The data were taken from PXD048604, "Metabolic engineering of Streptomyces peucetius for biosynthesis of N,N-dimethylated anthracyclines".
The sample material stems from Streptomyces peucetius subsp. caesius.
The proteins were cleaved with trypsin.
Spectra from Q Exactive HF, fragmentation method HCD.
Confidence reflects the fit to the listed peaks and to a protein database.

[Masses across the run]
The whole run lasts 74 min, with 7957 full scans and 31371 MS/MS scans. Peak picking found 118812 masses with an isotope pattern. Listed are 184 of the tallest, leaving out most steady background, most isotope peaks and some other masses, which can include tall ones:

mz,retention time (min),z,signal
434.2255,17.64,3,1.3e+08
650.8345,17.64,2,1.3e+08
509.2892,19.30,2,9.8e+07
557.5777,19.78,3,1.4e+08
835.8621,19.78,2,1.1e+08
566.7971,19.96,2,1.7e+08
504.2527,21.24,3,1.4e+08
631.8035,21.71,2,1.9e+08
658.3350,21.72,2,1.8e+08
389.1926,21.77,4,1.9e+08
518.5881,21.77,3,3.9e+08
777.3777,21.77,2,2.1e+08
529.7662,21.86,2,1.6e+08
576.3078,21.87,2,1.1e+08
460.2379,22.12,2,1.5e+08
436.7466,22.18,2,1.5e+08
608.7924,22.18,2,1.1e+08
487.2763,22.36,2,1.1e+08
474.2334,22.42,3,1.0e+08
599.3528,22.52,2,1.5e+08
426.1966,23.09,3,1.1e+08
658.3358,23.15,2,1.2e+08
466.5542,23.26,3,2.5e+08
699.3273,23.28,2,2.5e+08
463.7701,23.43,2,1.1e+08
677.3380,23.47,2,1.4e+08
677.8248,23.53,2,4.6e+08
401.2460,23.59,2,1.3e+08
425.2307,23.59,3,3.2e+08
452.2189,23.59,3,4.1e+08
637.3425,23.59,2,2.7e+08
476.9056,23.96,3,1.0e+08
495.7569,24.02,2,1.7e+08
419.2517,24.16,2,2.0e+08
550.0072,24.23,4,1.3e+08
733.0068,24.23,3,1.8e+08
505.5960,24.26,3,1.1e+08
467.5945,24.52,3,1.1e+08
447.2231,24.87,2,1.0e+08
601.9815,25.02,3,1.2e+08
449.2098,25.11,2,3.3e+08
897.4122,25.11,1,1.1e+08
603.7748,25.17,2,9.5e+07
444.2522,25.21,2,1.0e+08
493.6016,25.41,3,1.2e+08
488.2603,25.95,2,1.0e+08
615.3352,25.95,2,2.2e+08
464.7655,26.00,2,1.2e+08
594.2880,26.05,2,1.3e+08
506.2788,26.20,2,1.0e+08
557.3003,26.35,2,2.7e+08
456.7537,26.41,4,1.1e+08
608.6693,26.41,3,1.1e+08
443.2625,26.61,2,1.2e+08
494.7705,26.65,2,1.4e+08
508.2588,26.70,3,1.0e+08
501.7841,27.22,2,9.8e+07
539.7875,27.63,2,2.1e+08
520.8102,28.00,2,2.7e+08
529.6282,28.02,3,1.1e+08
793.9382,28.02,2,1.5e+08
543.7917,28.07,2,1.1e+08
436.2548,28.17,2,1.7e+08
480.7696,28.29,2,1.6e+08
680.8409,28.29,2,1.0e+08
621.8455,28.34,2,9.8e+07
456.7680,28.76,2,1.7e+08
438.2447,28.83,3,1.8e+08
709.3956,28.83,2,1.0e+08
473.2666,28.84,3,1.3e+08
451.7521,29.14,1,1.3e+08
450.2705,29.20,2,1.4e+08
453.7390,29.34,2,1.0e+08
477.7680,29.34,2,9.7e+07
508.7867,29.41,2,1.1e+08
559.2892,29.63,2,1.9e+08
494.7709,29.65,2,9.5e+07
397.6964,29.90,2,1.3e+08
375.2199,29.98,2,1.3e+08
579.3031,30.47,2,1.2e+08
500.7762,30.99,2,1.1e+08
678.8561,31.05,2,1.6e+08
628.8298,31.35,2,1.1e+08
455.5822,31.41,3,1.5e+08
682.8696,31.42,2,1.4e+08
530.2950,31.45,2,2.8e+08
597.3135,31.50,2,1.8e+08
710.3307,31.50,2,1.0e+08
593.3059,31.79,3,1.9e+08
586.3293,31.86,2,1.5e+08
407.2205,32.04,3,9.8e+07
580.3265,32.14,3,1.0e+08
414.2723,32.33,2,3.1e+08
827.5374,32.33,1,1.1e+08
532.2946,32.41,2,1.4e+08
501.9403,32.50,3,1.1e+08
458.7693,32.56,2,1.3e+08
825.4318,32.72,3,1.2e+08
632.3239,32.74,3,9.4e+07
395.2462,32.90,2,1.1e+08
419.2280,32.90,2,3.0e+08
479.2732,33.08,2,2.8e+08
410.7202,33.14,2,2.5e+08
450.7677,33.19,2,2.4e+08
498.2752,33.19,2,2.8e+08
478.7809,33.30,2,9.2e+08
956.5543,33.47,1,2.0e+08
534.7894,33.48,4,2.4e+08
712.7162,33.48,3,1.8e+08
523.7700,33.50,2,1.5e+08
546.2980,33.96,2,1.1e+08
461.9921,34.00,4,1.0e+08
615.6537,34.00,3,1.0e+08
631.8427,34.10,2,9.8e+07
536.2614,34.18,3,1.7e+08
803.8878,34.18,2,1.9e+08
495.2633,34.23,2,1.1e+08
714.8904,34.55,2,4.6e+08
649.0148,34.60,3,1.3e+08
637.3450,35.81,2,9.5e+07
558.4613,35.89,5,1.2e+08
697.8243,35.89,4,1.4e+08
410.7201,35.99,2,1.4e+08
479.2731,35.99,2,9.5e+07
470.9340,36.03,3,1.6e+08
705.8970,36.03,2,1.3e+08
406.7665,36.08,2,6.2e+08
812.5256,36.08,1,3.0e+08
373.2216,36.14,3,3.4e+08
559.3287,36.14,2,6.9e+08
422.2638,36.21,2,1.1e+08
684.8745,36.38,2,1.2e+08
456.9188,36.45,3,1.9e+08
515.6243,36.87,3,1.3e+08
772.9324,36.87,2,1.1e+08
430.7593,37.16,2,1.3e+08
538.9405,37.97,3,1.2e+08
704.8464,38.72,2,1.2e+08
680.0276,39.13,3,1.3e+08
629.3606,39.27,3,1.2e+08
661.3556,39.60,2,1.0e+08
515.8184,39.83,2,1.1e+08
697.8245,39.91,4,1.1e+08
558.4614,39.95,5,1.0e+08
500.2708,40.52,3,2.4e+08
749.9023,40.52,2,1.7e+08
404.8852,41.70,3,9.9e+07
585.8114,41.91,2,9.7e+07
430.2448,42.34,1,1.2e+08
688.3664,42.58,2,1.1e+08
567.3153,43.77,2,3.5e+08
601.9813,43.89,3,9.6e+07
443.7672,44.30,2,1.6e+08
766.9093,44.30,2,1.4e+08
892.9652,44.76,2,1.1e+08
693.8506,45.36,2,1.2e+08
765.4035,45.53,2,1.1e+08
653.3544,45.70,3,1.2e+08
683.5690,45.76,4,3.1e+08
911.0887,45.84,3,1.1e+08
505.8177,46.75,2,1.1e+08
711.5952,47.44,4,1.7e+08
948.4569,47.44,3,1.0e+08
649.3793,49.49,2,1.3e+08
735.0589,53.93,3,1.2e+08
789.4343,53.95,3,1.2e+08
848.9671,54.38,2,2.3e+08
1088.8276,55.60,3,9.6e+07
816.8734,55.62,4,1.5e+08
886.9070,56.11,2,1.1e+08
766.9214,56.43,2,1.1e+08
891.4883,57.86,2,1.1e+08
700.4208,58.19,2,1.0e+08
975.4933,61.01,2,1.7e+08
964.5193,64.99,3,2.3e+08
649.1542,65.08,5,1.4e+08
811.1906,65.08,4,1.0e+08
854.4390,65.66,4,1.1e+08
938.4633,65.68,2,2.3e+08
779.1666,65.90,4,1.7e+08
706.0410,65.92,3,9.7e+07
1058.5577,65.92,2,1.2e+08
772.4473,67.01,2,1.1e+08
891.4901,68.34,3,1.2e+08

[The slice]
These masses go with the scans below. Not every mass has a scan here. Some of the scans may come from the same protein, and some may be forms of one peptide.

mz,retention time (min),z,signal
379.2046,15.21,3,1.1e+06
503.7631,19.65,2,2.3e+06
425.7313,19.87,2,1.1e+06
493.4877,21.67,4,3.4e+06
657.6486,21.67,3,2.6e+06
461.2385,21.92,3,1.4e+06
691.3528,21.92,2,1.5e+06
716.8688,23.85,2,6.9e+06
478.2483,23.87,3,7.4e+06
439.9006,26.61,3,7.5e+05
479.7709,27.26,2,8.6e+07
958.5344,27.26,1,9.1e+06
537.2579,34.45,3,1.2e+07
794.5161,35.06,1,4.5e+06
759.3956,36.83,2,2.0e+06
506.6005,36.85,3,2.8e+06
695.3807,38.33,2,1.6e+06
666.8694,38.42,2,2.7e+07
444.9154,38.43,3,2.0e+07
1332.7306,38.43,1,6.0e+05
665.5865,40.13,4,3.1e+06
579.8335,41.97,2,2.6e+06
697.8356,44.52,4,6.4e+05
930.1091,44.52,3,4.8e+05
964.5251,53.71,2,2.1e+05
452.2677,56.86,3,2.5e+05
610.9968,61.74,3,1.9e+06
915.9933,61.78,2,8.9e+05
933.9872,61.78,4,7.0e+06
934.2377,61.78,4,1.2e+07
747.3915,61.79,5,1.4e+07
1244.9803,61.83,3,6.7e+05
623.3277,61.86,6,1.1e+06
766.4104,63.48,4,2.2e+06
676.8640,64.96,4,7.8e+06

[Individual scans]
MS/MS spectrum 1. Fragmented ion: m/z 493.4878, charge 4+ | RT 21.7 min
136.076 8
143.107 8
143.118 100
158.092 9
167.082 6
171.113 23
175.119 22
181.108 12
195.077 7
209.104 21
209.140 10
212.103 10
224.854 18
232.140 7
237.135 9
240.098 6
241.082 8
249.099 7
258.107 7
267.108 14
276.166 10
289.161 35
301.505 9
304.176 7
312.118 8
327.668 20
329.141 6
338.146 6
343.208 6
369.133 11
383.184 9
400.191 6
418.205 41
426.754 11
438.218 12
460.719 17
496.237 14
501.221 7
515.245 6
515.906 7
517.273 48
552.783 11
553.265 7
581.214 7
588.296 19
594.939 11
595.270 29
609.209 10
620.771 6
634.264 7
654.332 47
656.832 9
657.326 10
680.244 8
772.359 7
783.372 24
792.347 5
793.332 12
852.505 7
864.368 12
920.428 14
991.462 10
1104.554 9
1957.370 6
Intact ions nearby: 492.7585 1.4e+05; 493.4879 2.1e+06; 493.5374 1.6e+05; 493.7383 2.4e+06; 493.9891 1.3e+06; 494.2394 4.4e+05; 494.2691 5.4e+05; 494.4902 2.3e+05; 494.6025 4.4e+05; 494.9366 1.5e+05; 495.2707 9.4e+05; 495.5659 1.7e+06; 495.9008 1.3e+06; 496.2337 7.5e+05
Top candidate: AVQEAC(cam)HALAHEHVEGGR, 99%
Identified fragments: 143.118 -> a2; 517.273 -> y5; 654.332 -> y6; 418.205 -> y4; 289.161 -> y3; 783.372 -> y7; 171.113 -> b2; 175.119 -> y1; 209.104 -> int HA; 327.668 -> y6++; 588.296 -> y11++; 460.719 -> y8++; 267.108 -> int HE; 496.237 -> y9++; 920.428 -> y8; 438.218 -> y12+++; 181.108 -> int HA-CO; 552.783 -> y10++; 369.133 -> int AC(cam)H; 991.462 -> y9; 209.140 -> int HV-CO; 158.092 -> y1-NH3; 237.135 -> int HV; 656.832 -> y12++; 383.184 -> y7-H2O++; 1104.554 -> y10; 772.359 -> y14++; 249.099 -> int HE-H2O; 258.107 -> int QE; 232.140 -> y2; 338.146 -> int AHE; 240.098 -> int QE-H2O; 515.245 -> y14+++; 400.191 -> y4-H2O

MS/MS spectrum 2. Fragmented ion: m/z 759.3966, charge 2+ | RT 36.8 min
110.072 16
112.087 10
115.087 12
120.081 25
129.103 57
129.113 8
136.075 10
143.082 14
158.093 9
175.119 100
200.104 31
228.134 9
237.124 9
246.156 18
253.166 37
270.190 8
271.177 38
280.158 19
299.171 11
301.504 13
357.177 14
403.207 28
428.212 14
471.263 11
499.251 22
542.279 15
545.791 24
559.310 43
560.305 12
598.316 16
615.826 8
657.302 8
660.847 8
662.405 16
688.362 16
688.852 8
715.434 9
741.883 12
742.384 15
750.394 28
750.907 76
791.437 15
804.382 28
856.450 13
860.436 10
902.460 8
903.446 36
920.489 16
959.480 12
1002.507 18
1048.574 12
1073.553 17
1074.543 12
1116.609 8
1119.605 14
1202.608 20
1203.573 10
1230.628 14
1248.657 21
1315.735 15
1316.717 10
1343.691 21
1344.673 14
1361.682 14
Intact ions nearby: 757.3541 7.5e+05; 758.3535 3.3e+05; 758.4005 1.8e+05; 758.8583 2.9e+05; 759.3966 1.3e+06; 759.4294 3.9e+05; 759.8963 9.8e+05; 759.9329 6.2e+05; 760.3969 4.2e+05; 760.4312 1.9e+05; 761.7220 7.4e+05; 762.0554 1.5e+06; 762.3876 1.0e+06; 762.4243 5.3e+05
Top candidate: AAGVEAVVFDRGGNR, 99%
Identified fragments: 175.119 -> y1; 559.310 -> y5; 271.177 -> a4; 903.446 -> y8-NH3; 200.104 -> b3; 750.394 -> prec-H2O++; 804.382 -> y7-NH3; 403.207 -> y4; 120.081 -> F immonium; 545.791 -> y10++; 499.251 -> b6; 1343.691 -> b14; 1202.608 -> y11-NH3; 1002.507 -> y9-NH3; 1073.553 -> y10-NH3; 688.362 -> y13++; 598.316 -> b7; 542.279 -> y5-NH3; 428.212 -> b5; 143.082 -> b2; 357.177 -> int AGVE; 115.087 -> a2; 959.480 -> b10; 299.171 -> b4; 112.087 -> R-NH3 immonium; 158.093 -> y1-NH3; 228.134 -> int AGV; 129.113 -> R immonium; 657.302 -> y6-NH3; 902.460 -> y8-H2O
Likely interfering peptide: LREAKEELFNLR [z=2] - 856.450 -> b7; 920.489 -> y7; 1048.574 -> y8; 1116.609 -> b9; 1248.657 -> y10

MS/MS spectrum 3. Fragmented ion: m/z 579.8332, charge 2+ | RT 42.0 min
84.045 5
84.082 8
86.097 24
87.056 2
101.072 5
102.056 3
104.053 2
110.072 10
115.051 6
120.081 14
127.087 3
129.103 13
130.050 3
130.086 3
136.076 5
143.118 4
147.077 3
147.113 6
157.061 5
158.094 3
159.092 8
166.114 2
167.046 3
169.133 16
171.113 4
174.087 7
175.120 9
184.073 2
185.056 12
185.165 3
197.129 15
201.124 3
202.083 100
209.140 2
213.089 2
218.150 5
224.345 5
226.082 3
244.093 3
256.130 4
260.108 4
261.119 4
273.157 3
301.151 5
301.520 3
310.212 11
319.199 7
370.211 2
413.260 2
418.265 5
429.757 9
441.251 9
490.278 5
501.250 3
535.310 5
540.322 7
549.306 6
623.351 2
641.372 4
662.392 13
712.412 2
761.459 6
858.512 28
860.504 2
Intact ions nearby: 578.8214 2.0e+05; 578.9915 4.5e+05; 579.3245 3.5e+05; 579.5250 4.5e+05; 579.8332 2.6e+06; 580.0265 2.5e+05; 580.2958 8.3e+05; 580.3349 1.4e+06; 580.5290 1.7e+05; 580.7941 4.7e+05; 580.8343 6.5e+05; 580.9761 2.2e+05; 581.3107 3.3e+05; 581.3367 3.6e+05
Top candidate: SNVPVIMVTAK, 99%
Identified fragments: 202.083 -> b2; 858.512 -> y8; 86.097 -> L/I immonium; 169.133 -> int VP-CO; 197.129 -> int VP; 662.392 -> y6; 129.103 -> y1-H2O; 185.056 -> b2-NH3; 310.212 -> int PVI; 441.251 -> int PVIM; 429.757 -> y8++; 84.082 -> K-NH3 immonium; 174.087 -> a2; 319.199 -> y3; 540.322 -> int PVIMV; 549.306 -> y5; 761.459 -> y7; 147.113 -> y1; 301.151 -> b3; 218.150 -> y2; 418.265 -> y4; 641.372 -> int PVIMVT; 201.124 -> y2-NH3; 130.086 -> y1-NH3; 273.157 -> a3; 104.053 -> M immonium; 87.056 -> N immonium; 184.073 -> b2-H2O

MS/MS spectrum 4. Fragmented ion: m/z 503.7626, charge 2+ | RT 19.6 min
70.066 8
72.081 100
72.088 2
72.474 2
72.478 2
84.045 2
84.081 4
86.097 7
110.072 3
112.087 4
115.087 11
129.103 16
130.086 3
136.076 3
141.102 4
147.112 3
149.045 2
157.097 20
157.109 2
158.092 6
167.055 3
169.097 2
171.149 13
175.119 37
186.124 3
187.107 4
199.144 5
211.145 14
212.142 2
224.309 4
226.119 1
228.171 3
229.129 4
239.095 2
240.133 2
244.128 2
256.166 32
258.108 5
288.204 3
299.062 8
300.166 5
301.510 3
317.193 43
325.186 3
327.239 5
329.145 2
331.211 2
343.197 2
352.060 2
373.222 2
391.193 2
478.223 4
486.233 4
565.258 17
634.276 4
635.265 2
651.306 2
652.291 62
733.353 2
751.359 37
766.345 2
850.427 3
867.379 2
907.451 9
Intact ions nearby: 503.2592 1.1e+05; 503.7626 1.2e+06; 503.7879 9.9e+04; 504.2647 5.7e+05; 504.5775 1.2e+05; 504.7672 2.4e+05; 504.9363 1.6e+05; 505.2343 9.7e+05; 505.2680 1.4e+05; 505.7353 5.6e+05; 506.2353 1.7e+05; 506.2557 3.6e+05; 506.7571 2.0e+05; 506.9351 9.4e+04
Top candidate: VGVVSSSSER, 99%
Identified fragments: 72.081 -> V immonium; 652.291 -> y6; 751.359 -> y7; 175.119 -> y1; 256.166 -> b3; 157.097 -> b2; 565.258 -> y5; 129.103 -> a2; 171.149 -> int VV-CO; 907.451 -> y9; 158.092 -> y1-NH3; 199.144 -> int VV; 478.223 -> y4; 634.276 -> y6-H2O; 187.107 -> int VS; 112.087 -> R-NH3 immonium; 228.171 -> a3; 850.427 -> y8; 343.197 -> int GVVS; 733.353 -> y7-H2O; 157.109 -> y1-H2O; 391.193 -> y3; 635.265 -> y6-NH3; 169.097 -> int VS-H2O; 84.045 -> E-H2O immonium

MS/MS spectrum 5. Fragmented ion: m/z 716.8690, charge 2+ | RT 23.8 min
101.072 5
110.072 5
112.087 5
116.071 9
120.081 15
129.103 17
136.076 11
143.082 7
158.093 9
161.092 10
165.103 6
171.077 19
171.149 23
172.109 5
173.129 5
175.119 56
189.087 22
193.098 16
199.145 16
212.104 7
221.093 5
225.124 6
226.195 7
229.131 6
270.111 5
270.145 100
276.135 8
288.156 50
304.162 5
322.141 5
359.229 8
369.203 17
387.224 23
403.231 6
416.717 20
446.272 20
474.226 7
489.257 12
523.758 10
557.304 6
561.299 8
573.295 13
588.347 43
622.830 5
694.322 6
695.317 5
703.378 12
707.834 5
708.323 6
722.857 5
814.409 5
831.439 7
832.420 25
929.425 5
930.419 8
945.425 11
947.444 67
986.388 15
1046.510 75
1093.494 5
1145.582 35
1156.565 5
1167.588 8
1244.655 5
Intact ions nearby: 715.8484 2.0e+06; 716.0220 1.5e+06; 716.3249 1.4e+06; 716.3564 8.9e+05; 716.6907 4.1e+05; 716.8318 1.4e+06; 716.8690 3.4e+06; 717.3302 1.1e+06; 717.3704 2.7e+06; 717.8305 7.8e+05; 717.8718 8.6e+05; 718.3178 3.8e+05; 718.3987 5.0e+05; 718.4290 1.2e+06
Top candidate: STVVVDEDGKVER, 99%
Identified fragments: 270.145 -> b3-H2O; 1046.510 -> y9; 947.444 -> y8; 175.119 -> y1; 288.156 -> b3; 588.347 -> y5; 1145.582 -> y10; 832.420 -> y7; 171.149 -> int VV-CO; 387.224 -> b4; 189.087 -> b2; 416.717 -> y7++; 171.077 -> b2-H2O; 199.145 -> int VV; 573.295 -> y10++; 703.378 -> y6; 161.092 -> a2; 523.758 -> y9++; 158.093 -> y1-NH3; 359.229 -> a4; 930.419 -> y8-NH3; 474.226 -> y8++; 403.231 -> y3; 112.087 -> R-NH3 immonium; 622.830 -> y11++; 814.409 -> y7-H2O; 304.162 -> y2; 929.425 -> y8-H2O; 1244.655 -> y11
Likely interfering peptide: GYTYDRDDVTAR [z=2] - 221.093 -> b2; 322.141 -> b3; 446.272 -> y4; 561.299 -> y5; 986.388 -> b8

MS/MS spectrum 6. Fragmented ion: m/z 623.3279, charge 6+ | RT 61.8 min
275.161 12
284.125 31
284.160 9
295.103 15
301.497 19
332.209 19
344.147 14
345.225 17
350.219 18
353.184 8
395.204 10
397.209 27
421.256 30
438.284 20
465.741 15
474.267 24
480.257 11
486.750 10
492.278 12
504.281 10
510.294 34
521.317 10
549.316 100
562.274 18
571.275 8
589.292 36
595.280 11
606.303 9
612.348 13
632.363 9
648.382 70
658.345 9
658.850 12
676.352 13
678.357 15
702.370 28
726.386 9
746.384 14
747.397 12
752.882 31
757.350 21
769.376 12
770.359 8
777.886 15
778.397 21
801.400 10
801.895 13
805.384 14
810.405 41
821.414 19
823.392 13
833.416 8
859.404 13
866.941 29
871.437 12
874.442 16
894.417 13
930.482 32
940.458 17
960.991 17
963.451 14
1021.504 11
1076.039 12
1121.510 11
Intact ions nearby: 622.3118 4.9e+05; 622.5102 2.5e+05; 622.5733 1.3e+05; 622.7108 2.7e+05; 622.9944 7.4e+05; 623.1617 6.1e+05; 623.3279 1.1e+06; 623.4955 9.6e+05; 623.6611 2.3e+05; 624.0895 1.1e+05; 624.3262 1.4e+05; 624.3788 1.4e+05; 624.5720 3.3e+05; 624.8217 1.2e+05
Top candidate: HIVAQVIDDIAGHTLASASTLDTSIRGGEGDKSAQAK picked at isotope +2, 90%
Identified fragments: 549.316 -> b5; 648.382 -> b6; 810.405 -> y16++; 752.882 -> y15++; 421.256 -> b4; 866.941 -> y17++; 702.370 -> y14++; 332.209 -> b3-H2O; 350.219 -> b3; 960.991 -> y19++; 344.147 -> int IDD; 676.352 -> b13-H2O++; 801.895 -> y16-NH3++; 747.397 -> y7; 658.850 -> y13++; 275.161 -> b5++; 801.400 -> y16-H2O++; 486.750 -> y10-H2O++; 521.317 -> a5; 504.281 -> y5; 632.363 -> y6

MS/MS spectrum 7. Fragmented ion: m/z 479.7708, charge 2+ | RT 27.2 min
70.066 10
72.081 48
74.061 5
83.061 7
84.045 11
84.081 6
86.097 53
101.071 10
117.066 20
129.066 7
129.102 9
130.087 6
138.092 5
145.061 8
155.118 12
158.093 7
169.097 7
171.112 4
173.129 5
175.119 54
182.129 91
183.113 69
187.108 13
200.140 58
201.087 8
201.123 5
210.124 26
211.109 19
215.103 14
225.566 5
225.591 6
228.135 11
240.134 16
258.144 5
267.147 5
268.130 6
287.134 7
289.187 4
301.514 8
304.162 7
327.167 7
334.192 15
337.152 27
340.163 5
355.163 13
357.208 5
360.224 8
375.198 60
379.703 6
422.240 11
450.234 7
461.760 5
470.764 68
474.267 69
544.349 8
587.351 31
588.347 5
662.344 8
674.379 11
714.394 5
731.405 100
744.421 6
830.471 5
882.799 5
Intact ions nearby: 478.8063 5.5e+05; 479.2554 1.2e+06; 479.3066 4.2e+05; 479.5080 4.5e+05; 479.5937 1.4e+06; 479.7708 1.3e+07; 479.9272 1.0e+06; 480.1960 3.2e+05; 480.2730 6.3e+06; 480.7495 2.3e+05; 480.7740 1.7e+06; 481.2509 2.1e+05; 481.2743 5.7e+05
Top candidate: QVGSLVAER, 99%
Identified fragments: 731.405 -> y7; 474.267 -> y4; 183.113 -> int SL-H2O; 470.764 -> prec-H2O++; 375.198 -> y3; 200.140 -> a2; 175.119 -> y1; 86.097 -> L/I immonium; 72.081 -> V immonium; 587.351 -> y5; 210.124 -> b2-H2O; 117.066 -> int GS-CO; 211.109 -> b2-NH3; 240.134 -> int GSL-H2O; 355.163 -> b4-NH3; 674.379 -> y6; 84.045 -> E-H2O immonium; 228.135 -> b2; 101.071 -> a1; 201.087 -> int AE; 145.061 -> int GS; 158.093 -> y1-NH3; 304.162 -> y2; 287.134 -> y2-NH3; 268.130 -> b3-NH3; 201.123 -> int SL; 173.129 -> int SL-CO; 830.471 -> y8; 267.147 -> b3-H2O; 258.144 -> int GSL; 171.112 -> int VA

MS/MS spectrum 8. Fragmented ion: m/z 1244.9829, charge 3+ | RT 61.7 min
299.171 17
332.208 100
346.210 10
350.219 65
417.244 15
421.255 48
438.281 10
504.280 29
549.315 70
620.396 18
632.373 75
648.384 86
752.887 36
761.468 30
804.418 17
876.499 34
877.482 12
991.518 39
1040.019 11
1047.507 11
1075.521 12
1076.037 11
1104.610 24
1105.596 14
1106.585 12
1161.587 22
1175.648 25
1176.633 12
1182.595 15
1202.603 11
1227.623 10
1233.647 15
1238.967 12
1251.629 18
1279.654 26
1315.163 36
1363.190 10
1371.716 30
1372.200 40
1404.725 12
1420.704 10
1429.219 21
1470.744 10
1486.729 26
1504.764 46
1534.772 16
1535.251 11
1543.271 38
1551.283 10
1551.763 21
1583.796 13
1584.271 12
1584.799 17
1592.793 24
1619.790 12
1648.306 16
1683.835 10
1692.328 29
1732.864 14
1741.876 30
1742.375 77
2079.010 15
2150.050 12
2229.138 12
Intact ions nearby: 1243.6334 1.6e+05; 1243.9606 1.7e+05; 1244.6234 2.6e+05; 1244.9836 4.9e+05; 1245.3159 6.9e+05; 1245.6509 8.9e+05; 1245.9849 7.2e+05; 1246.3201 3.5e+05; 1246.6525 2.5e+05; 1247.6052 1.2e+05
Top candidate: HIVAQVIDDIAGHTLASASTLDTSIRGGEGDKSAQAK, 99%
Identified fragments: 332.208 -> b3-H2O; 648.384 -> b6; 1742.375 -> y35++ isotope; 632.373 -> y6; 549.315 -> b5; 350.219 -> b3; 421.255 -> b4; 1504.764 -> y15; 1372.200 -> b27++; 991.518 -> b9; 1543.271 -> y31++; 752.887 -> y15++; 1315.163 -> y27++; 876.499 -> b8; 761.468 -> b7; 1741.876 -> y35++; 1371.716 -> y28++; 1692.328 -> y34++; 504.280 -> y5; 1486.729 -> y30++; 1279.654 -> y26++; 1175.648 -> b11; 1104.610 -> b10; 1592.793 -> y32++; 1161.587 -> y35+++; 1429.219 -> y29++; 299.171 -> int VAQ; 804.418 -> y8; 1648.306 -> y33-NH3++; 1534.772 -> y31-NH3++; 1182.595 -> y24++; 2079.010 -> y21; 417.244 -> y4; 1732.864 -> y17; 1583.796 -> y32-H2O++; 2229.138 -> b22; 1619.790 -> y16; 2150.050 -> y22; 1075.521 -> y22++; 1106.585 -> b22-NH3++; 1584.271 -> y32-NH3++; 1238.967 -> prec-H2O+++; 1040.019 -> y21++; 1047.507 -> y11; 1420.704 -> y29-NH3++; 1551.283 -> b31++; 1683.835 -> y34-NH3++; 1470.744 -> b14; 346.210 -> y3; 1363.190 -> b27-H2O++

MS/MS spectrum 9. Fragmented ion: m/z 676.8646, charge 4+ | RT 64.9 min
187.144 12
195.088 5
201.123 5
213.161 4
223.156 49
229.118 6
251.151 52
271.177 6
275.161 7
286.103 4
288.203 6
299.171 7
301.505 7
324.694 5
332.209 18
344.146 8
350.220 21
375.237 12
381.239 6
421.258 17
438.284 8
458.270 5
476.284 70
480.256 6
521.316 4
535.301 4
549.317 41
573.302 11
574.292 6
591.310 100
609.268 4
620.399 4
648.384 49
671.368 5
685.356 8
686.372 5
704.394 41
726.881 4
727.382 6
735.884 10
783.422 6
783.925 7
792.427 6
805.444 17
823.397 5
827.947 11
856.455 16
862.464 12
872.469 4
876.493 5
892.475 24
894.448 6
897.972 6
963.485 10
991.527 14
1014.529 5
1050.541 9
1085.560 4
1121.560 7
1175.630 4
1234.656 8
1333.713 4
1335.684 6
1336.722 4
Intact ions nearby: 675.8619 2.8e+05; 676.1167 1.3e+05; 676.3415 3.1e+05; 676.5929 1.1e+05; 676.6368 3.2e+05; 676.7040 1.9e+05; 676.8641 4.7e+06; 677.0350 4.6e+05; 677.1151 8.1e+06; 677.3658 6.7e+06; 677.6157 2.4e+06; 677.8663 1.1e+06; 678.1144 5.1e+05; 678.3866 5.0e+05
Against scan 8, this peptide measures about 1028.50 Da lighter. Recurring here: that scan's b3, b4, b5, b6, b8, b9 and b11. Moved by the same mass: scan 8's y22 to 1121.560 (y11 here).
Top candidate: HIVAQVIDDIAGHTLASASTLDTSIR, 99%
Identified fragments: 591.310 -> y5; 476.284 -> y4; 251.151 -> b2; 223.156 -> a2; 648.384 -> b6; 704.394 -> y6; 549.317 -> b5; 892.475 -> y8; 350.220 -> b3; 332.209 -> b3-H2O; 421.258 -> b4; 805.444 -> y7; 856.455 -> y25+++; 991.527 -> b9; 862.464 -> b17-H2O++; 375.237 -> y3; 573.302 -> y5-H2O; 827.947 -> b16++; 735.884 -> b14++; 963.485 -> y19-H2O++; 1050.541 -> y10; 685.356 -> b13++; 1234.656 -> y12; 344.146 -> int IDD; 275.161 -> b5++; 783.925 -> b15-NH3++; 299.171 -> int VAQ; 1121.560 -> y11; 271.177 -> y2-NH3; 727.382 -> b14-NH3++; 783.422 -> b15-H2O++; 792.427 -> b15++; 229.118 -> int ID; 897.972 -> b18-H2O++; 381.239 -> b7++; 288.203 -> y2; 574.292 -> y5-NH3; 686.372 -> y6-H2O; 324.694 -> b6++; 201.123 -> int SI; 876.493 -> b8; 195.088 -> int GH; 458.270 -> y4-H2O; 726.881 -> b14-H2O++; 1175.630 -> b11; 521.316 -> a5; 213.161 -> int IV

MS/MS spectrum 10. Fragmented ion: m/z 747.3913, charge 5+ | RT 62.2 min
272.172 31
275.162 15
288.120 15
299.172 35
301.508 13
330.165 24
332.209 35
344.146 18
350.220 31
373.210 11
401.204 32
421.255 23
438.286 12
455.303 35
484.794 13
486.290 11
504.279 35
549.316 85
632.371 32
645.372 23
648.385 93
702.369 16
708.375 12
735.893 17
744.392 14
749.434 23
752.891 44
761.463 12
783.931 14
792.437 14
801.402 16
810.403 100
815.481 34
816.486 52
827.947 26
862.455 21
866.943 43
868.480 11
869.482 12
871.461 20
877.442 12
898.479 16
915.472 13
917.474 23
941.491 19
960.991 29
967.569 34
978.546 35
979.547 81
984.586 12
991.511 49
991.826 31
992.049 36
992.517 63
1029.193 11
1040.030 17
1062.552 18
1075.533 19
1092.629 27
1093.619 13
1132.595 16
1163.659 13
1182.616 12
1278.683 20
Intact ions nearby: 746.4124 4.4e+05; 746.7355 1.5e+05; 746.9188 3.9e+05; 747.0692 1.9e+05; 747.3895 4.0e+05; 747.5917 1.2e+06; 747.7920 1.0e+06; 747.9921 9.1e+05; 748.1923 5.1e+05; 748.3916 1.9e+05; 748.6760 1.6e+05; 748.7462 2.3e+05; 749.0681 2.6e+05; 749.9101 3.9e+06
Same neutral mass as scan 8, in a different charge state and at about the same time. The peaks in common include scan 8's b7, b9, y5, y6, y15++, y21++, y22++ and y24++.
Top candidate: HIVAQVIDDIAGHTLASASTLDTSIRGGEGDKSAQAK, 99%
Identified fragments: 810.403 -> y16++; 648.385 -> b6; 549.316 -> b5; 992.517 -> b20-NH3++; 991.511 -> b9; 752.891 -> y15++; 866.943 -> y17++; 299.172 -> int VAQ; 332.209 -> b3-H2O; 504.279 -> y5; 632.371 -> y6; 350.220 -> b3; 960.991 -> y19++; 827.947 -> b16++; 330.165 -> int TLD; 421.255 -> b4; 917.474 -> y18++; 862.455 -> b17-H2O++; 871.461 -> b17++; 941.491 -> b19-H2O++; 1075.533 -> y22++; 344.146 -> int IDD; 735.893 -> b14++; 1040.030 -> y21++; 702.369 -> y14++; 801.402 -> y16-H2O++; 898.479 -> b18-NH3++; 275.162 -> b5++; 783.931 -> b15-NH3++; 792.437 -> b15++; 761.463 -> b7; 1182.616 -> y24++; 373.210 -> int TLAS; 1029.193 -> y31+++

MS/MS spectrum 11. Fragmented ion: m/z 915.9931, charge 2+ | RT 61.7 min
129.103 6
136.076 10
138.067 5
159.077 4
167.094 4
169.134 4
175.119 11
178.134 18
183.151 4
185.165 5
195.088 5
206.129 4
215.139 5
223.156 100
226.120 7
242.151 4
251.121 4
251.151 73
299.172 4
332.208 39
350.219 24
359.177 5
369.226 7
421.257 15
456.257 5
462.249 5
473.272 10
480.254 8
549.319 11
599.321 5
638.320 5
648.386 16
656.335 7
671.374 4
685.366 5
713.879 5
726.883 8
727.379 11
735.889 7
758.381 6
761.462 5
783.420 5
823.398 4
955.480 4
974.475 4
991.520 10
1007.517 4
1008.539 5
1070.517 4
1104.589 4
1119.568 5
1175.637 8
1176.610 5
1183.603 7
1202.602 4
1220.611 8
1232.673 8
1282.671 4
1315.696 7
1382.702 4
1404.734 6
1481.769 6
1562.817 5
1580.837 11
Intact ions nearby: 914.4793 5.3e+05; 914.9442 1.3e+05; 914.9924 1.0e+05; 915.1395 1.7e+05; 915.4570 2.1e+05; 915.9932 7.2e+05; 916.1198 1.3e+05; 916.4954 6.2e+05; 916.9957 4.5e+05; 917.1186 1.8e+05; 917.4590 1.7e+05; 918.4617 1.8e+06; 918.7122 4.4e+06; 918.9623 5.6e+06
Relative to scan 9, the neutral mass is about 873.46 Da lighter. The peaks in common include scan 9's b3, b4, b5, b6, b9, b11, b13++ and b14++.
Top candidate: HIVAQVIDDIAGHTLASA, 99%
Identified fragments: 223.156 -> a2; 251.151 -> b2; 332.208 -> b3-H2O; 350.219 -> b3; 648.386 -> b6; 421.257 -> b4; 549.319 -> b5; 1580.837 -> y16; 727.379 -> y8; 991.520 -> b9; 726.883 -> b14-H2O++; 1175.637 -> b11; 1232.673 -> b12; 735.889 -> b14++; 656.335 -> y7; 1183.603 -> y12; 1481.769 -> y15; 685.366 -> b13++; 1562.817 -> y16-H2O; 783.420 -> b15-H2O++; 761.462 -> b7; 195.088 -> int GH; 215.139 -> int TL; 638.320 -> y7-H2O; 462.249 -> y5; 599.321 -> y6; 1070.517 -> y11; 1104.589 -> b10; 955.480 -> y10; 974.475 -> b9-NH3; 159.077 -> y2-H2O; 1282.671 -> y13; 299.172 -> int VAQ; 167.094 -> int GH-CO; 242.151 -> int IAG

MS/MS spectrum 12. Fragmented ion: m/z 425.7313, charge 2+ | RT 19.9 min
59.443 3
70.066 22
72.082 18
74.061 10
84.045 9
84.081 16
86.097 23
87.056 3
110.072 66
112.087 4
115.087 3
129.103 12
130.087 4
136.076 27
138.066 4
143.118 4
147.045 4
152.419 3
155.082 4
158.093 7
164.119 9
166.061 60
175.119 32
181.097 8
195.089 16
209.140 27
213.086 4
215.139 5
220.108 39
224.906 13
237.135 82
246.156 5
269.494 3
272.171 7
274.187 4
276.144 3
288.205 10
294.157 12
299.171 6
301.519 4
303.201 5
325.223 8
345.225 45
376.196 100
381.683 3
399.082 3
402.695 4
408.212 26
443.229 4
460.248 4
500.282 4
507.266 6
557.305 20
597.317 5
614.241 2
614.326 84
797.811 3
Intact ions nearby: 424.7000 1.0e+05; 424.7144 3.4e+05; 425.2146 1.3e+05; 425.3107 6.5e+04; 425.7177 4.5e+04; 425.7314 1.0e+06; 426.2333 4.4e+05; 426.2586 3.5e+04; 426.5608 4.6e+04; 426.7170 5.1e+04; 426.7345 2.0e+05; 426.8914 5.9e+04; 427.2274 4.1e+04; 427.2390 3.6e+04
Top candidate: VHGPDGLR, 99%
Identified fragments: 376.196 -> y7++; 614.326 -> y6; 237.135 -> b2; 110.072 -> H immonium; 345.225 -> y3; 175.119 -> y1; 209.140 -> a2; 86.097 -> L/I immonium; 70.066 -> P immonium; 557.305 -> y5; 72.082 -> V immonium; 195.089 -> int HG; 294.157 -> b3; 288.205 -> y2; 158.093 -> y1-NH3; 155.082 -> int GP; 460.248 -> y4; 443.229 -> y4-NH3; 112.087 -> R-NH3 immonium; 213.086 -> int PD; 276.144 -> b3-H2O

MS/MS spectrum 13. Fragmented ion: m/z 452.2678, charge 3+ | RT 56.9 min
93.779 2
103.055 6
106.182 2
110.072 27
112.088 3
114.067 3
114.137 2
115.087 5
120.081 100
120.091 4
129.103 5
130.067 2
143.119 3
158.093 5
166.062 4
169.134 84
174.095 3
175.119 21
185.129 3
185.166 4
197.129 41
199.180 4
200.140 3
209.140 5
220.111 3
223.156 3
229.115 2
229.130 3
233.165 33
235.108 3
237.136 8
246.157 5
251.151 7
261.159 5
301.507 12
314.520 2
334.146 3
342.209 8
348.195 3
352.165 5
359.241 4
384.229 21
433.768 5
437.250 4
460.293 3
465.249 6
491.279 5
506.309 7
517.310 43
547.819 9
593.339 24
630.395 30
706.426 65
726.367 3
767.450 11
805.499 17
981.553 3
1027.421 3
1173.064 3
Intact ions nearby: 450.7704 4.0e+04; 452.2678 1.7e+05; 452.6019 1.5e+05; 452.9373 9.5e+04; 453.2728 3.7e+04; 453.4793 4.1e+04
Top candidate: FLLDVHLGTLAR, 99%
Identified fragments: 120.081 -> F immonium; 517.310 -> y5; 233.165 -> a2; 630.395 -> y6; 110.072 -> H immonium; 175.119 -> y1; 384.229 -> y7++; 767.450 -> y7; 547.819 -> y10++; 342.209 -> y3-NH3; 237.136 -> int VH; 251.151 -> int HL; 465.249 -> int LDVH; 261.159 -> b2; 352.165 -> int DVH; 158.093 -> y1-NH3; 246.157 -> y2; 491.279 -> y9++; 433.768 -> y8++; 209.140 -> int VH-CO; 359.241 -> y3; 223.156 -> int HL-CO; 460.293 -> y4; 112.088 -> R-NH3 immonium; 229.130 -> y2-NH3; 981.553 -> y9; 185.129 -> int LA

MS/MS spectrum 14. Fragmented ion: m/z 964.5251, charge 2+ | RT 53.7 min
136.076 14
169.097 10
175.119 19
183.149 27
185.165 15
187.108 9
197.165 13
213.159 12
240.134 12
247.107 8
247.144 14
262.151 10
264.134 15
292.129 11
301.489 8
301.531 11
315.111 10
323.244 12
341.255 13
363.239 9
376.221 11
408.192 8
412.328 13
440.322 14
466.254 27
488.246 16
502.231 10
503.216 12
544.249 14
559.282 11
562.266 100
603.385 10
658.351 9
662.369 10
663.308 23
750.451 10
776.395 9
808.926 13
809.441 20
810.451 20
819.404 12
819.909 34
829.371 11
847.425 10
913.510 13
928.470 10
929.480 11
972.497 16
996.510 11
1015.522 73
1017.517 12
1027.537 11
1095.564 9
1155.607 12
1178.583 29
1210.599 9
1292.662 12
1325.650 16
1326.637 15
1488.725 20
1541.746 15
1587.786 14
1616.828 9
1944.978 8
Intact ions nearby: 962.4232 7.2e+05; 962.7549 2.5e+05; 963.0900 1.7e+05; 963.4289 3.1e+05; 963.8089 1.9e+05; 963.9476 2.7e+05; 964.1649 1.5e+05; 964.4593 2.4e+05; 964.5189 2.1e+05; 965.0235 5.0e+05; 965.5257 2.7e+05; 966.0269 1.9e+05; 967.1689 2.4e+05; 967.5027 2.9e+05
Top candidate: KVIVYFYPAALTPGC(cam)TK, 99%
Identified fragments: 562.266 -> y5; 1015.522 -> y10; 1178.583 -> y11; 663.308 -> y6; 1488.725 -> y13; 1325.650 -> y12; 1587.786 -> y14; 440.322 -> b4; 136.076 -> Y immonium; 544.249 -> y5-H2O; 412.328 -> a4; 341.255 -> b3; 913.510 -> b7; 240.134 -> int PAA; 323.244 -> b3-H2O; 376.221 -> int IVY; 750.451 -> b6; 847.425 -> y8; 315.111 -> int PGC(cam); 603.385 -> b5; 776.395 -> y7; 408.192 -> y3

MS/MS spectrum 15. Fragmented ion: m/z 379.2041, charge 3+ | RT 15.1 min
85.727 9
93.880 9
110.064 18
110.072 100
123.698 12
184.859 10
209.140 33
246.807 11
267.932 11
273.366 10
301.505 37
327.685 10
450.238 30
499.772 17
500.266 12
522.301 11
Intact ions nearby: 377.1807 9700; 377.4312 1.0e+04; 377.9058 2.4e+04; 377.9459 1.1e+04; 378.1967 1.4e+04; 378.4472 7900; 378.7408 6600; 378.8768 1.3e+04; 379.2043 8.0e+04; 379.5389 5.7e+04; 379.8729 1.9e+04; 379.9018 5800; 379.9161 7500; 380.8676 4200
Top candidate: HVSGTPERPR, 65%
Identified fragments: 110.072 -> H immonium; 209.140 -> a2; 450.238 -> y8++; 110.064 -> b2-H2O++; 499.772 -> y9++; 327.685 -> y5++

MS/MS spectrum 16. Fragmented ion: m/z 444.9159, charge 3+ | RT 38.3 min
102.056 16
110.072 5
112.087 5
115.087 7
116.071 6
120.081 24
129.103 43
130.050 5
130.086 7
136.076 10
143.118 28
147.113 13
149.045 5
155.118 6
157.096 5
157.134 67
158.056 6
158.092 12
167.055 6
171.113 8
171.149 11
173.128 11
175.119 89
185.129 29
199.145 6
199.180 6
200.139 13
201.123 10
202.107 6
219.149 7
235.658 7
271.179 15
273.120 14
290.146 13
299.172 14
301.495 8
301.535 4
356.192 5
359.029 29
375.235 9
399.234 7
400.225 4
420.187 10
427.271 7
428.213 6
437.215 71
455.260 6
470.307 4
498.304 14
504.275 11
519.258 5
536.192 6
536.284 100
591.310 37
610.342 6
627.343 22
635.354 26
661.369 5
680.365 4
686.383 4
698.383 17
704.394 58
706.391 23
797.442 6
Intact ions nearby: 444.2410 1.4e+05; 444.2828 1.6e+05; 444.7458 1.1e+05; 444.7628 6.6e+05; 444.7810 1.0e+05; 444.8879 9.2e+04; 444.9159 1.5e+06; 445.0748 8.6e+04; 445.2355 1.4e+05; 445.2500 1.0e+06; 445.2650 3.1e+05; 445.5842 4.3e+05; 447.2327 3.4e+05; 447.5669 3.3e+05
Top candidate: AKAAGVEAVVFDR, 99%
Identified fragments: 536.284 -> y4; 175.119 -> y1; 437.215 -> y3; 129.103 -> int GV-CO; 143.118 -> int AV-CO; 635.354 -> y5; 120.081 -> F immonium; 706.391 -> y6; 627.343 -> b7; 698.383 -> b8; 102.056 -> E immonium; 271.179 -> b3; 498.304 -> b6; 299.172 -> int AAGV; 273.120 -> y2-NH3; 290.146 -> y2; 200.139 -> b2; 158.092 -> y1-NH3; 171.149 -> int VV-CO; 420.187 -> y3-NH3; 171.113 -> int AV; 399.234 -> b5; 199.145 -> int VV; 797.442 -> b9; 112.087 -> R-NH3 immonium; 157.096 -> int GV; 519.258 -> y4-NH3; 680.365 -> b8-H2O; 470.307 -> a6

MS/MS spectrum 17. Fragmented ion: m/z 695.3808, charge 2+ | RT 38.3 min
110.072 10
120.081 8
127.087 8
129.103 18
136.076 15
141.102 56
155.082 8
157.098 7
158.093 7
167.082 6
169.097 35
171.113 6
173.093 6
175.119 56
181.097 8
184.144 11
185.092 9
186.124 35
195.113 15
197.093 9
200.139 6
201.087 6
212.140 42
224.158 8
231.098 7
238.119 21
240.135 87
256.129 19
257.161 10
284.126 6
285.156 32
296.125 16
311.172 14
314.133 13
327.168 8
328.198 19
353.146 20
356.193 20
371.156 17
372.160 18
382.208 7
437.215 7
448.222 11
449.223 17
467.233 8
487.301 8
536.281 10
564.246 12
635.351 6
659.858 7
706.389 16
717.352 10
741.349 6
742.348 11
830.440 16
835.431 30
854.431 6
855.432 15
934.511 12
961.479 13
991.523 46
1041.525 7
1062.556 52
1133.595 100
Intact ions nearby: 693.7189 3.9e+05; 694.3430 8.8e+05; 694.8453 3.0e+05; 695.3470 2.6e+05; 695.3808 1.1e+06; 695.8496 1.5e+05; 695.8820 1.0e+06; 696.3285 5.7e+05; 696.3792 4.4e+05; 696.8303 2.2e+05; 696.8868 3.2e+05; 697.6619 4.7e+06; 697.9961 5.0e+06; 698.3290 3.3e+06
Against scan 16, the neutral mass is about 57.02 Da heavier. Recurring here: scan 16's y1, y3, y4, y5 and y6. Shifted by that mass: that scan's b2 to 257.161, b3 to 328.198.
Top candidate: AK(cam)AAGVEAVVFDR, 55%; (cam)-AKAAGVEAVVFDR, 15%
The site of the modification is ambiguous.
Identified fragments (top candidate): 1133.595 -> y11; 240.135 -> b2-NH3; 175.119 -> y1; 1062.556 -> y10; 991.523 -> y9; 835.431 -> y7; 328.198 -> b3; 129.103 -> int GV-CO; 706.389 -> y6; 311.172 -> b3-NH3; 257.161 -> b2; 536.281 -> y4; 120.081 -> F immonium; 437.215 -> y3; 382.208 -> b4-NH3; 659.858 -> y12++; 157.098 -> int GV; 158.093 -> y1-NH3; 201.087 -> int EA; 171.113 -> int AV; 635.351 -> y5; 173.093 -> int EA-CO

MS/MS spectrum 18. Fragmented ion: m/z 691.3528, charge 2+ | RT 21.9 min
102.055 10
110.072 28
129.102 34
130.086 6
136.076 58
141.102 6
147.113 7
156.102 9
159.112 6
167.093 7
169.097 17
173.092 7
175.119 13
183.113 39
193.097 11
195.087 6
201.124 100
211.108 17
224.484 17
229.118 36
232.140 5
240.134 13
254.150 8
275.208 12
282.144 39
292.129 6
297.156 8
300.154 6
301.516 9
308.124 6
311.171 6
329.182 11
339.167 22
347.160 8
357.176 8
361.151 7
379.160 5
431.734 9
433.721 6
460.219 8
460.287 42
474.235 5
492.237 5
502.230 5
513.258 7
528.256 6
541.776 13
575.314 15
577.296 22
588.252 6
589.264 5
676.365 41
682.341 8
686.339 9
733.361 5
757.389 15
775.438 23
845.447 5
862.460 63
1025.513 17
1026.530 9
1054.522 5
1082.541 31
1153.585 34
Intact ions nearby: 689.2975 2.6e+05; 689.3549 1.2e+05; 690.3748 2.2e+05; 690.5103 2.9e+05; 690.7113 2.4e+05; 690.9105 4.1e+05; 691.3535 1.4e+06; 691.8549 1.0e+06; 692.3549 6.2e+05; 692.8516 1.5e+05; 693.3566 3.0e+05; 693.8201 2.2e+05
Top candidate: EVAGYSVTDGQKK, 99%
Identified fragments: 201.124 -> a2; 862.460 -> y8; 136.076 -> Y immonium; 460.287 -> y4; 676.365 -> y6; 282.144 -> b3-H2O; 229.118 -> b2; 1153.585 -> y11; 129.102 -> y1-H2O; 1082.541 -> y10; 775.438 -> y7; 339.167 -> b4-H2O; 577.296 -> y11++; 1025.513 -> y9; 211.108 -> b2-H2O; 575.314 -> y5; 541.776 -> y10++; 275.208 -> y2; 329.182 -> a4; 102.055 -> a1; 431.734 -> y8++; 682.341 -> prec-H2O++; 357.176 -> b4; 147.113 -> y1; 292.129 -> int AGY; 300.154 -> b3; 130.086 -> y1-NH3; 308.124 -> int GYS; 589.264 -> b6-H2O; 502.230 -> b5-H2O; 379.160 -> int AGYS

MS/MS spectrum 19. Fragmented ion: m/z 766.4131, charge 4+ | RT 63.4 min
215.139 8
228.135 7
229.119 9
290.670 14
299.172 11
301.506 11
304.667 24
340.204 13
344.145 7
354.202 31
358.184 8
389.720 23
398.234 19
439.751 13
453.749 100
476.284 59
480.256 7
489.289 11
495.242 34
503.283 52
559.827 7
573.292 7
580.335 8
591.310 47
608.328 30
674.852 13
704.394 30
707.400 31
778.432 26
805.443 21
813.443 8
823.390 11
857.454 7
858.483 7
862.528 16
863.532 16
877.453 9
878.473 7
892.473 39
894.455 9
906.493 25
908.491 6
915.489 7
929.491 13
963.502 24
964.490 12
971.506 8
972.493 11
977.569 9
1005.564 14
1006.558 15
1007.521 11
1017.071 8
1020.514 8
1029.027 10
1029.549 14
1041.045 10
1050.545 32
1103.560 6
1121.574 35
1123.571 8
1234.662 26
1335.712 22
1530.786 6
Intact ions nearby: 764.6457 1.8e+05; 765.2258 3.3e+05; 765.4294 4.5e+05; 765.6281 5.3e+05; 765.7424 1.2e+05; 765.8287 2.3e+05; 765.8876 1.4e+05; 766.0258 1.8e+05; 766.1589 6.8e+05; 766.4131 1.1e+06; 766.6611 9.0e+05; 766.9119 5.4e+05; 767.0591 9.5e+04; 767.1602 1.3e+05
Top candidate: SNRHIVAQVIDDIAGHTLASASTLDTSIR picked at isotope +1, 90%
Identified fragments: 453.749 -> b8++; 476.284 -> y4; 503.283 -> b9++; 591.310 -> y5; 892.473 -> y8; 1121.574 -> y11; 495.242 -> b4; 1050.545 -> y10; 707.400 -> b6; 354.202 -> b6++; 704.394 -> y6; 608.328 -> b5; 1234.662 -> y12; 778.432 -> b7; 906.493 -> b8; 963.502 -> y9; 304.667 -> b5++; 389.720 -> b7++; 1335.712 -> y13; 805.443 -> y7; 1005.564 -> b9; 674.852 -> b12++; 972.493 -> y19++; 299.172 -> int VAQ; 1029.027 -> y20++; 1041.045 -> b20-H2O++; 977.569 -> a9; 229.119 -> int ID; 580.335 -> a5; 215.139 -> int TL; 358.184 -> b3; 1020.514 -> y20-NH3++; 228.135 -> int QV; 857.454 -> y17++; 344.145 -> int IDD; 559.827 -> b10++; 1103.560 -> y11-H2O

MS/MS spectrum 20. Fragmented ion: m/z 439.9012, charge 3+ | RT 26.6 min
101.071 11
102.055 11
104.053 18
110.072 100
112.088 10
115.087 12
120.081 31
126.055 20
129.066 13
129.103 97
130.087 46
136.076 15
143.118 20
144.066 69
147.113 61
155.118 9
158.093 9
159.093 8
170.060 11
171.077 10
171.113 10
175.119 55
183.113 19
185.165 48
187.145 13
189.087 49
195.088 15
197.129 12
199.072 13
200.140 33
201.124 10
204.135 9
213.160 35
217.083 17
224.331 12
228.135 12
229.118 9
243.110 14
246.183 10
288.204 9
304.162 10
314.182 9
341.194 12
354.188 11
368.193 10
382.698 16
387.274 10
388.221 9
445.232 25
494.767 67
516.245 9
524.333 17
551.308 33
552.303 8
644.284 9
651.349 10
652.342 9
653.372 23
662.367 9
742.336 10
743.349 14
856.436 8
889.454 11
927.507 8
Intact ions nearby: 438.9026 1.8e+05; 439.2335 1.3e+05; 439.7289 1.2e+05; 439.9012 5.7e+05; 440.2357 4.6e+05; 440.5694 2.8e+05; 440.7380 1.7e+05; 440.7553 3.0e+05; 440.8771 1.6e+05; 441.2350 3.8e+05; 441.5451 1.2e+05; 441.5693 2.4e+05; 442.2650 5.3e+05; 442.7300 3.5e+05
Top candidate: DTLVTRPEC(cam)VK, 99%
Identified fragments: 129.103 -> y1-H2O; 494.767 -> y8++; 147.113 -> y1; 189.087 -> a2; 130.087 -> y1-NH3; 551.308 -> y9++; 445.232 -> y7++; 217.083 -> b2; 199.072 -> b2-H2O; 102.055 -> E immonium; 889.454 -> y7; 246.183 -> y2; 112.088 -> R-NH3 immonium

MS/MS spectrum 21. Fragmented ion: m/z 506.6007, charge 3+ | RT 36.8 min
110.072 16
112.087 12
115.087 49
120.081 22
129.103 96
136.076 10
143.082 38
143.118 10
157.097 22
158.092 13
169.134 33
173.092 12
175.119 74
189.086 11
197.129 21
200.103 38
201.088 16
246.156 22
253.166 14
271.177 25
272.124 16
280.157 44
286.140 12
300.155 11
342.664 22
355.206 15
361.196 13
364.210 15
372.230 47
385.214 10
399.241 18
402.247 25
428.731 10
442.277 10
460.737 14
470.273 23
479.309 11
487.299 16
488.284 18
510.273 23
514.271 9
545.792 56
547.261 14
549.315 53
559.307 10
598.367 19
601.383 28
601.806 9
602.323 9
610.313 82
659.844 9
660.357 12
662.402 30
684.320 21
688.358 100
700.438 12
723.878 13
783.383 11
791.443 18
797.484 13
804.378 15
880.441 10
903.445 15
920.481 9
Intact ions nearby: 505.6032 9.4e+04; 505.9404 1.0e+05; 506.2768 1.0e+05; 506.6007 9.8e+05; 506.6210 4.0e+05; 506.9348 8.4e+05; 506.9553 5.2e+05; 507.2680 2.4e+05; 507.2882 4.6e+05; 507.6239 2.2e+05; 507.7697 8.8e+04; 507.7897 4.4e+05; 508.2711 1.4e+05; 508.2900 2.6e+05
Same neutral mass as scan 2, in a different charge state and at about the same time. Shared peaks include scan 2's b2, b3, y1, y5, y10++ and y13++.
Top candidate: AAGVEAVVFDRGGNR, 99%
Identified fragments: 688.358 -> y13++; 129.103 -> int GV-CO; 610.313 -> y11++; 175.119 -> y1; 545.792 -> y10++; 115.087 -> a2; 280.157 -> y5++; 143.082 -> b2; 200.103 -> b3; 510.273 -> y9++; 120.081 -> F immonium; 157.097 -> int GV; 201.088 -> int EA; 903.445 -> y8-NH3; 804.378 -> y7-NH3; 460.737 -> y8++; 723.878 -> y14++; 158.092 -> y1-NH3; 173.092 -> int EA-CO; 112.087 -> R-NH3 immonium; 286.140 -> int GVE; 300.155 -> int VEA; 559.307 -> y5; 659.844 -> y12++; 601.806 -> y11-NH3++
Likely interfering peptide: LREAKEELFNLR [z=3] - 402.247 -> y3; 470.273 -> b4; 549.315 -> y4; 598.367 -> b5; 662.402 -> y5; 791.443 -> y6; 920.481 -> y7

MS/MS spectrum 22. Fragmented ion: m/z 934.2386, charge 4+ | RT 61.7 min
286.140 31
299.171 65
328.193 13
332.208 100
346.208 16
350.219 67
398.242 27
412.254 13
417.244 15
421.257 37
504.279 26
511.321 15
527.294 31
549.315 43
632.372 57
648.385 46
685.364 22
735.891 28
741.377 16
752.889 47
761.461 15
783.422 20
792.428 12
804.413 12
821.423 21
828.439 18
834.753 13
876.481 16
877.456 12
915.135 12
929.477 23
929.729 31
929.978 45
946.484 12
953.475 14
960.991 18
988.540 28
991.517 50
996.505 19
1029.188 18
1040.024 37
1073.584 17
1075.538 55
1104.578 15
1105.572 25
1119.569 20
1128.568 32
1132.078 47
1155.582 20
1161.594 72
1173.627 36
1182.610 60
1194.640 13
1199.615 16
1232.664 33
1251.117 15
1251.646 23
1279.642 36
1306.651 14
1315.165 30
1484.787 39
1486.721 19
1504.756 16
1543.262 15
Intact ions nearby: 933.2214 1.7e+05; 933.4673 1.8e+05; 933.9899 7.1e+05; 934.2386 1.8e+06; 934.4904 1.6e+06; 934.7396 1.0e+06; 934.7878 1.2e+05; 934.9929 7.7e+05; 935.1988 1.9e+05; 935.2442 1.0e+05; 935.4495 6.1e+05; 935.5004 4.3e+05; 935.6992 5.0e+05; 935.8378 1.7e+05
Top candidate: HIVAQVIDDIAGHTLASASTLDTSIRGGEGDKSAQAK picked at isotope +1, 99%
Identified fragments: 332.208 -> b3-H2O; 1161.594 -> y35+++; 350.219 -> b3; 299.171 -> int VAQ; 1182.610 -> y24++; 632.372 -> y6; 1075.538 -> y22++; 991.517 -> b9; 752.889 -> y15++; 1132.078 -> y23++; 648.385 -> b6; 929.978 -> prec-NH3++++ isotope; 549.315 -> b5; 1484.787 -> b30-H2O++; 1040.024 -> y21++; 421.257 -> b4; 1279.642 -> y26++; 1232.664 -> b12; 1128.568 -> y34+++; 929.729 -> prec-NH3++++; 1315.165 -> y27++; 735.891 -> b14++; 398.242 -> int VAQV; 504.279 -> y5; 929.477 -> prec-H2O++++; 685.364 -> b13++; 783.422 -> b15-H2O++; 1486.721 -> y30++; 996.505 -> y20++; 1029.188 -> y31+++; 960.991 -> y19++; 1504.756 -> y15; 346.208 -> y3; 876.481 -> b8; 1251.117 -> y25++; 1543.262 -> y31++; 761.461 -> b7; 417.244 -> y4; 1306.651 -> y27-NH3++; 412.254 -> int IVAQ; 804.413 -> y8; 792.428 -> b15++; 915.135 -> b27+++

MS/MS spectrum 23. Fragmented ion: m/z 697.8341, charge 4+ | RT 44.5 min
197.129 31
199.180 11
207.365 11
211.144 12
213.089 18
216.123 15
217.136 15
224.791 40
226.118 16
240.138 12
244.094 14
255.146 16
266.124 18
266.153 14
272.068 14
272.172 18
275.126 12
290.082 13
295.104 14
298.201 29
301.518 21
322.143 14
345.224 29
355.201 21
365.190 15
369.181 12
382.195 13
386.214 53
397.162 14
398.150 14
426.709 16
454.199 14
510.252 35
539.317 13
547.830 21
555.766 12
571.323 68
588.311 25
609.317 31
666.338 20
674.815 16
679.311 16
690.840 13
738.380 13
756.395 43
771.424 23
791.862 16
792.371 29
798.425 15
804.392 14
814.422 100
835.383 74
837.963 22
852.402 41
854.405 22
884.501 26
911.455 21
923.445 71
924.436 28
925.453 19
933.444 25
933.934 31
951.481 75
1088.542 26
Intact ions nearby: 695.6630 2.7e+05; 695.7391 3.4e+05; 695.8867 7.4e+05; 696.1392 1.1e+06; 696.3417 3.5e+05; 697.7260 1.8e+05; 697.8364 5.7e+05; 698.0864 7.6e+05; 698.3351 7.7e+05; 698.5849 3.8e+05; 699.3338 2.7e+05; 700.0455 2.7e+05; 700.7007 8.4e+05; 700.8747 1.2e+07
Top candidate: IMHQVGADAPVSAYMEHHGWPEAVR, 99%
Identified fragments: 814.422 -> y7; 951.481 -> y8; 835.383 -> y14++; 923.445 -> b9; 571.323 -> y5; 852.402 -> b8; 510.252 -> b4; 197.129 -> int PV; 609.317 -> b5; 345.224 -> y3; 792.371 -> y13++ isotope; 924.436 -> y16-H2O++; 1088.542 -> y9; 933.444 -> y16++; 355.201 -> int APVS; 666.338 -> b6; 266.124 -> int HQ; 674.815 -> y11++; 791.862 -> y13++; 426.709 -> b8++; 217.136 -> a2; 322.143 -> int SAY; 244.094 -> int GAD; 398.150 -> int MEH; 382.195 -> b3; 275.126 -> int HH

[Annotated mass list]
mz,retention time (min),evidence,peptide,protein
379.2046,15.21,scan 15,HVSGTPERPR (uncertain),"rplR, if the peptide is right"
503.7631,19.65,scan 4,VGVVSSSSER,-
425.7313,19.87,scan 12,VHGPDGLR,-
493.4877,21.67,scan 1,AVQEAC(cam)HALAHEHVEGGR,-
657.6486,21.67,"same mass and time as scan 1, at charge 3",AVQEAC(cam)HALAHEHVEGGR,-
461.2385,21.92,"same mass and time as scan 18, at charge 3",EVAGYSVTDGQKK,-
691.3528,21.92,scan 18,EVAGYSVTDGQKK,-
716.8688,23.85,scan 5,STVVVDEDGKVER,bcp
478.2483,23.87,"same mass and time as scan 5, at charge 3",STVVVDEDGKVER,bcp
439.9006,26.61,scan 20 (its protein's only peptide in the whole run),DTLVTRPEC(cam)VK,LCP family protein (A0ABY6IDR6) (rests on one peptide)
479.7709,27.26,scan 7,QVGSLVAER,rplR
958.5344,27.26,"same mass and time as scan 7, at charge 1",QVGSLVAER,rplR
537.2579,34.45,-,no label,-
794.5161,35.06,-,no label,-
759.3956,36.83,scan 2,AAGVEAVVFDRGGNR,rplR
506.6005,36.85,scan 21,AAGVEAVVFDRGGNR,rplR
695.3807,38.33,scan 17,AK(cam)AAGVEAVVFDR (uncertain),"rplR, if the peptide is right"
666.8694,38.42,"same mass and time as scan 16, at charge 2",AKAAGVEAVVFDR,rplR
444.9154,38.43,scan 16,AKAAGVEAVVFDR,rplR
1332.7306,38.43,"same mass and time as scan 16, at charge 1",AKAAGVEAVVFDR,rplR
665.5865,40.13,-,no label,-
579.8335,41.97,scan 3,SNVPVIMVTAK,Sensory transduction protein RegX3 (A0ABY6I7Q9)
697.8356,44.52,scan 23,IMHQVGADAPVSAYMEHHGWPEAVR,-
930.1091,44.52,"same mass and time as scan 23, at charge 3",IMHQVGADAPVSAYMEHHGWPEAVR,-
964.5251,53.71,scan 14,KVIVYFYPAALTPGC(cam)TK,bcp
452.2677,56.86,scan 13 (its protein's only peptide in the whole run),FLLDVHLGTLAR,Mut7-C ubiquitin/RNAse domain-containing protein (A0ABY6IA02) (rests on one peptide)
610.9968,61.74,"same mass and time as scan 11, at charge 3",HIVAQVIDDIAGHTLASA,rplR
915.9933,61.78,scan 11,HIVAQVIDDIAGHTLASA,rplR
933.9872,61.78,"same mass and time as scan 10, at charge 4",HIVAQVIDDIAGHTLASASTLDTSIRGGEGDKSAQAK,rplR
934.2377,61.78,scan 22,HIVAQVIDDIAGHTLASASTLDTSIRGGEGDKSAQAK picked at isotope +1,rplR
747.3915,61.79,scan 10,HIVAQVIDDIAGHTLASASTLDTSIRGGEGDKSAQAK,rplR
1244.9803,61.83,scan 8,HIVAQVIDDIAGHTLASASTLDTSIRGGEGDKSAQAK,rplR
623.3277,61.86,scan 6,HIVAQVIDDIAGHTLASASTLDTSIRGGEGDKSAQAK picked at isotope +2,rplR
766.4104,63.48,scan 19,SNRHIVAQVIDDIAGHTLASASTLDTSIR picked at isotope +1,rplR
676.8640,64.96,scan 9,HIVAQVIDDIAGHTLASASTLDTSIR,rplR

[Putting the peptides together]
- Scans 2, 6, 7, 8, 9, 10, 11, 16, 19, 21 and 22: 7 peptides of Large ribosomal subunit protein uL18 (rplR, A0ABY6IA56). These scans cover residues 43-108 of its 127 residues. Scans 15 and 17 may belong here too.
- Scans 5 and 14: 2 peptides of thioredoxin-dependent peroxiredoxin (bcp, A0ABY6I8L9). These scans cover residues 33-49 and 123-135 of its 155 residues.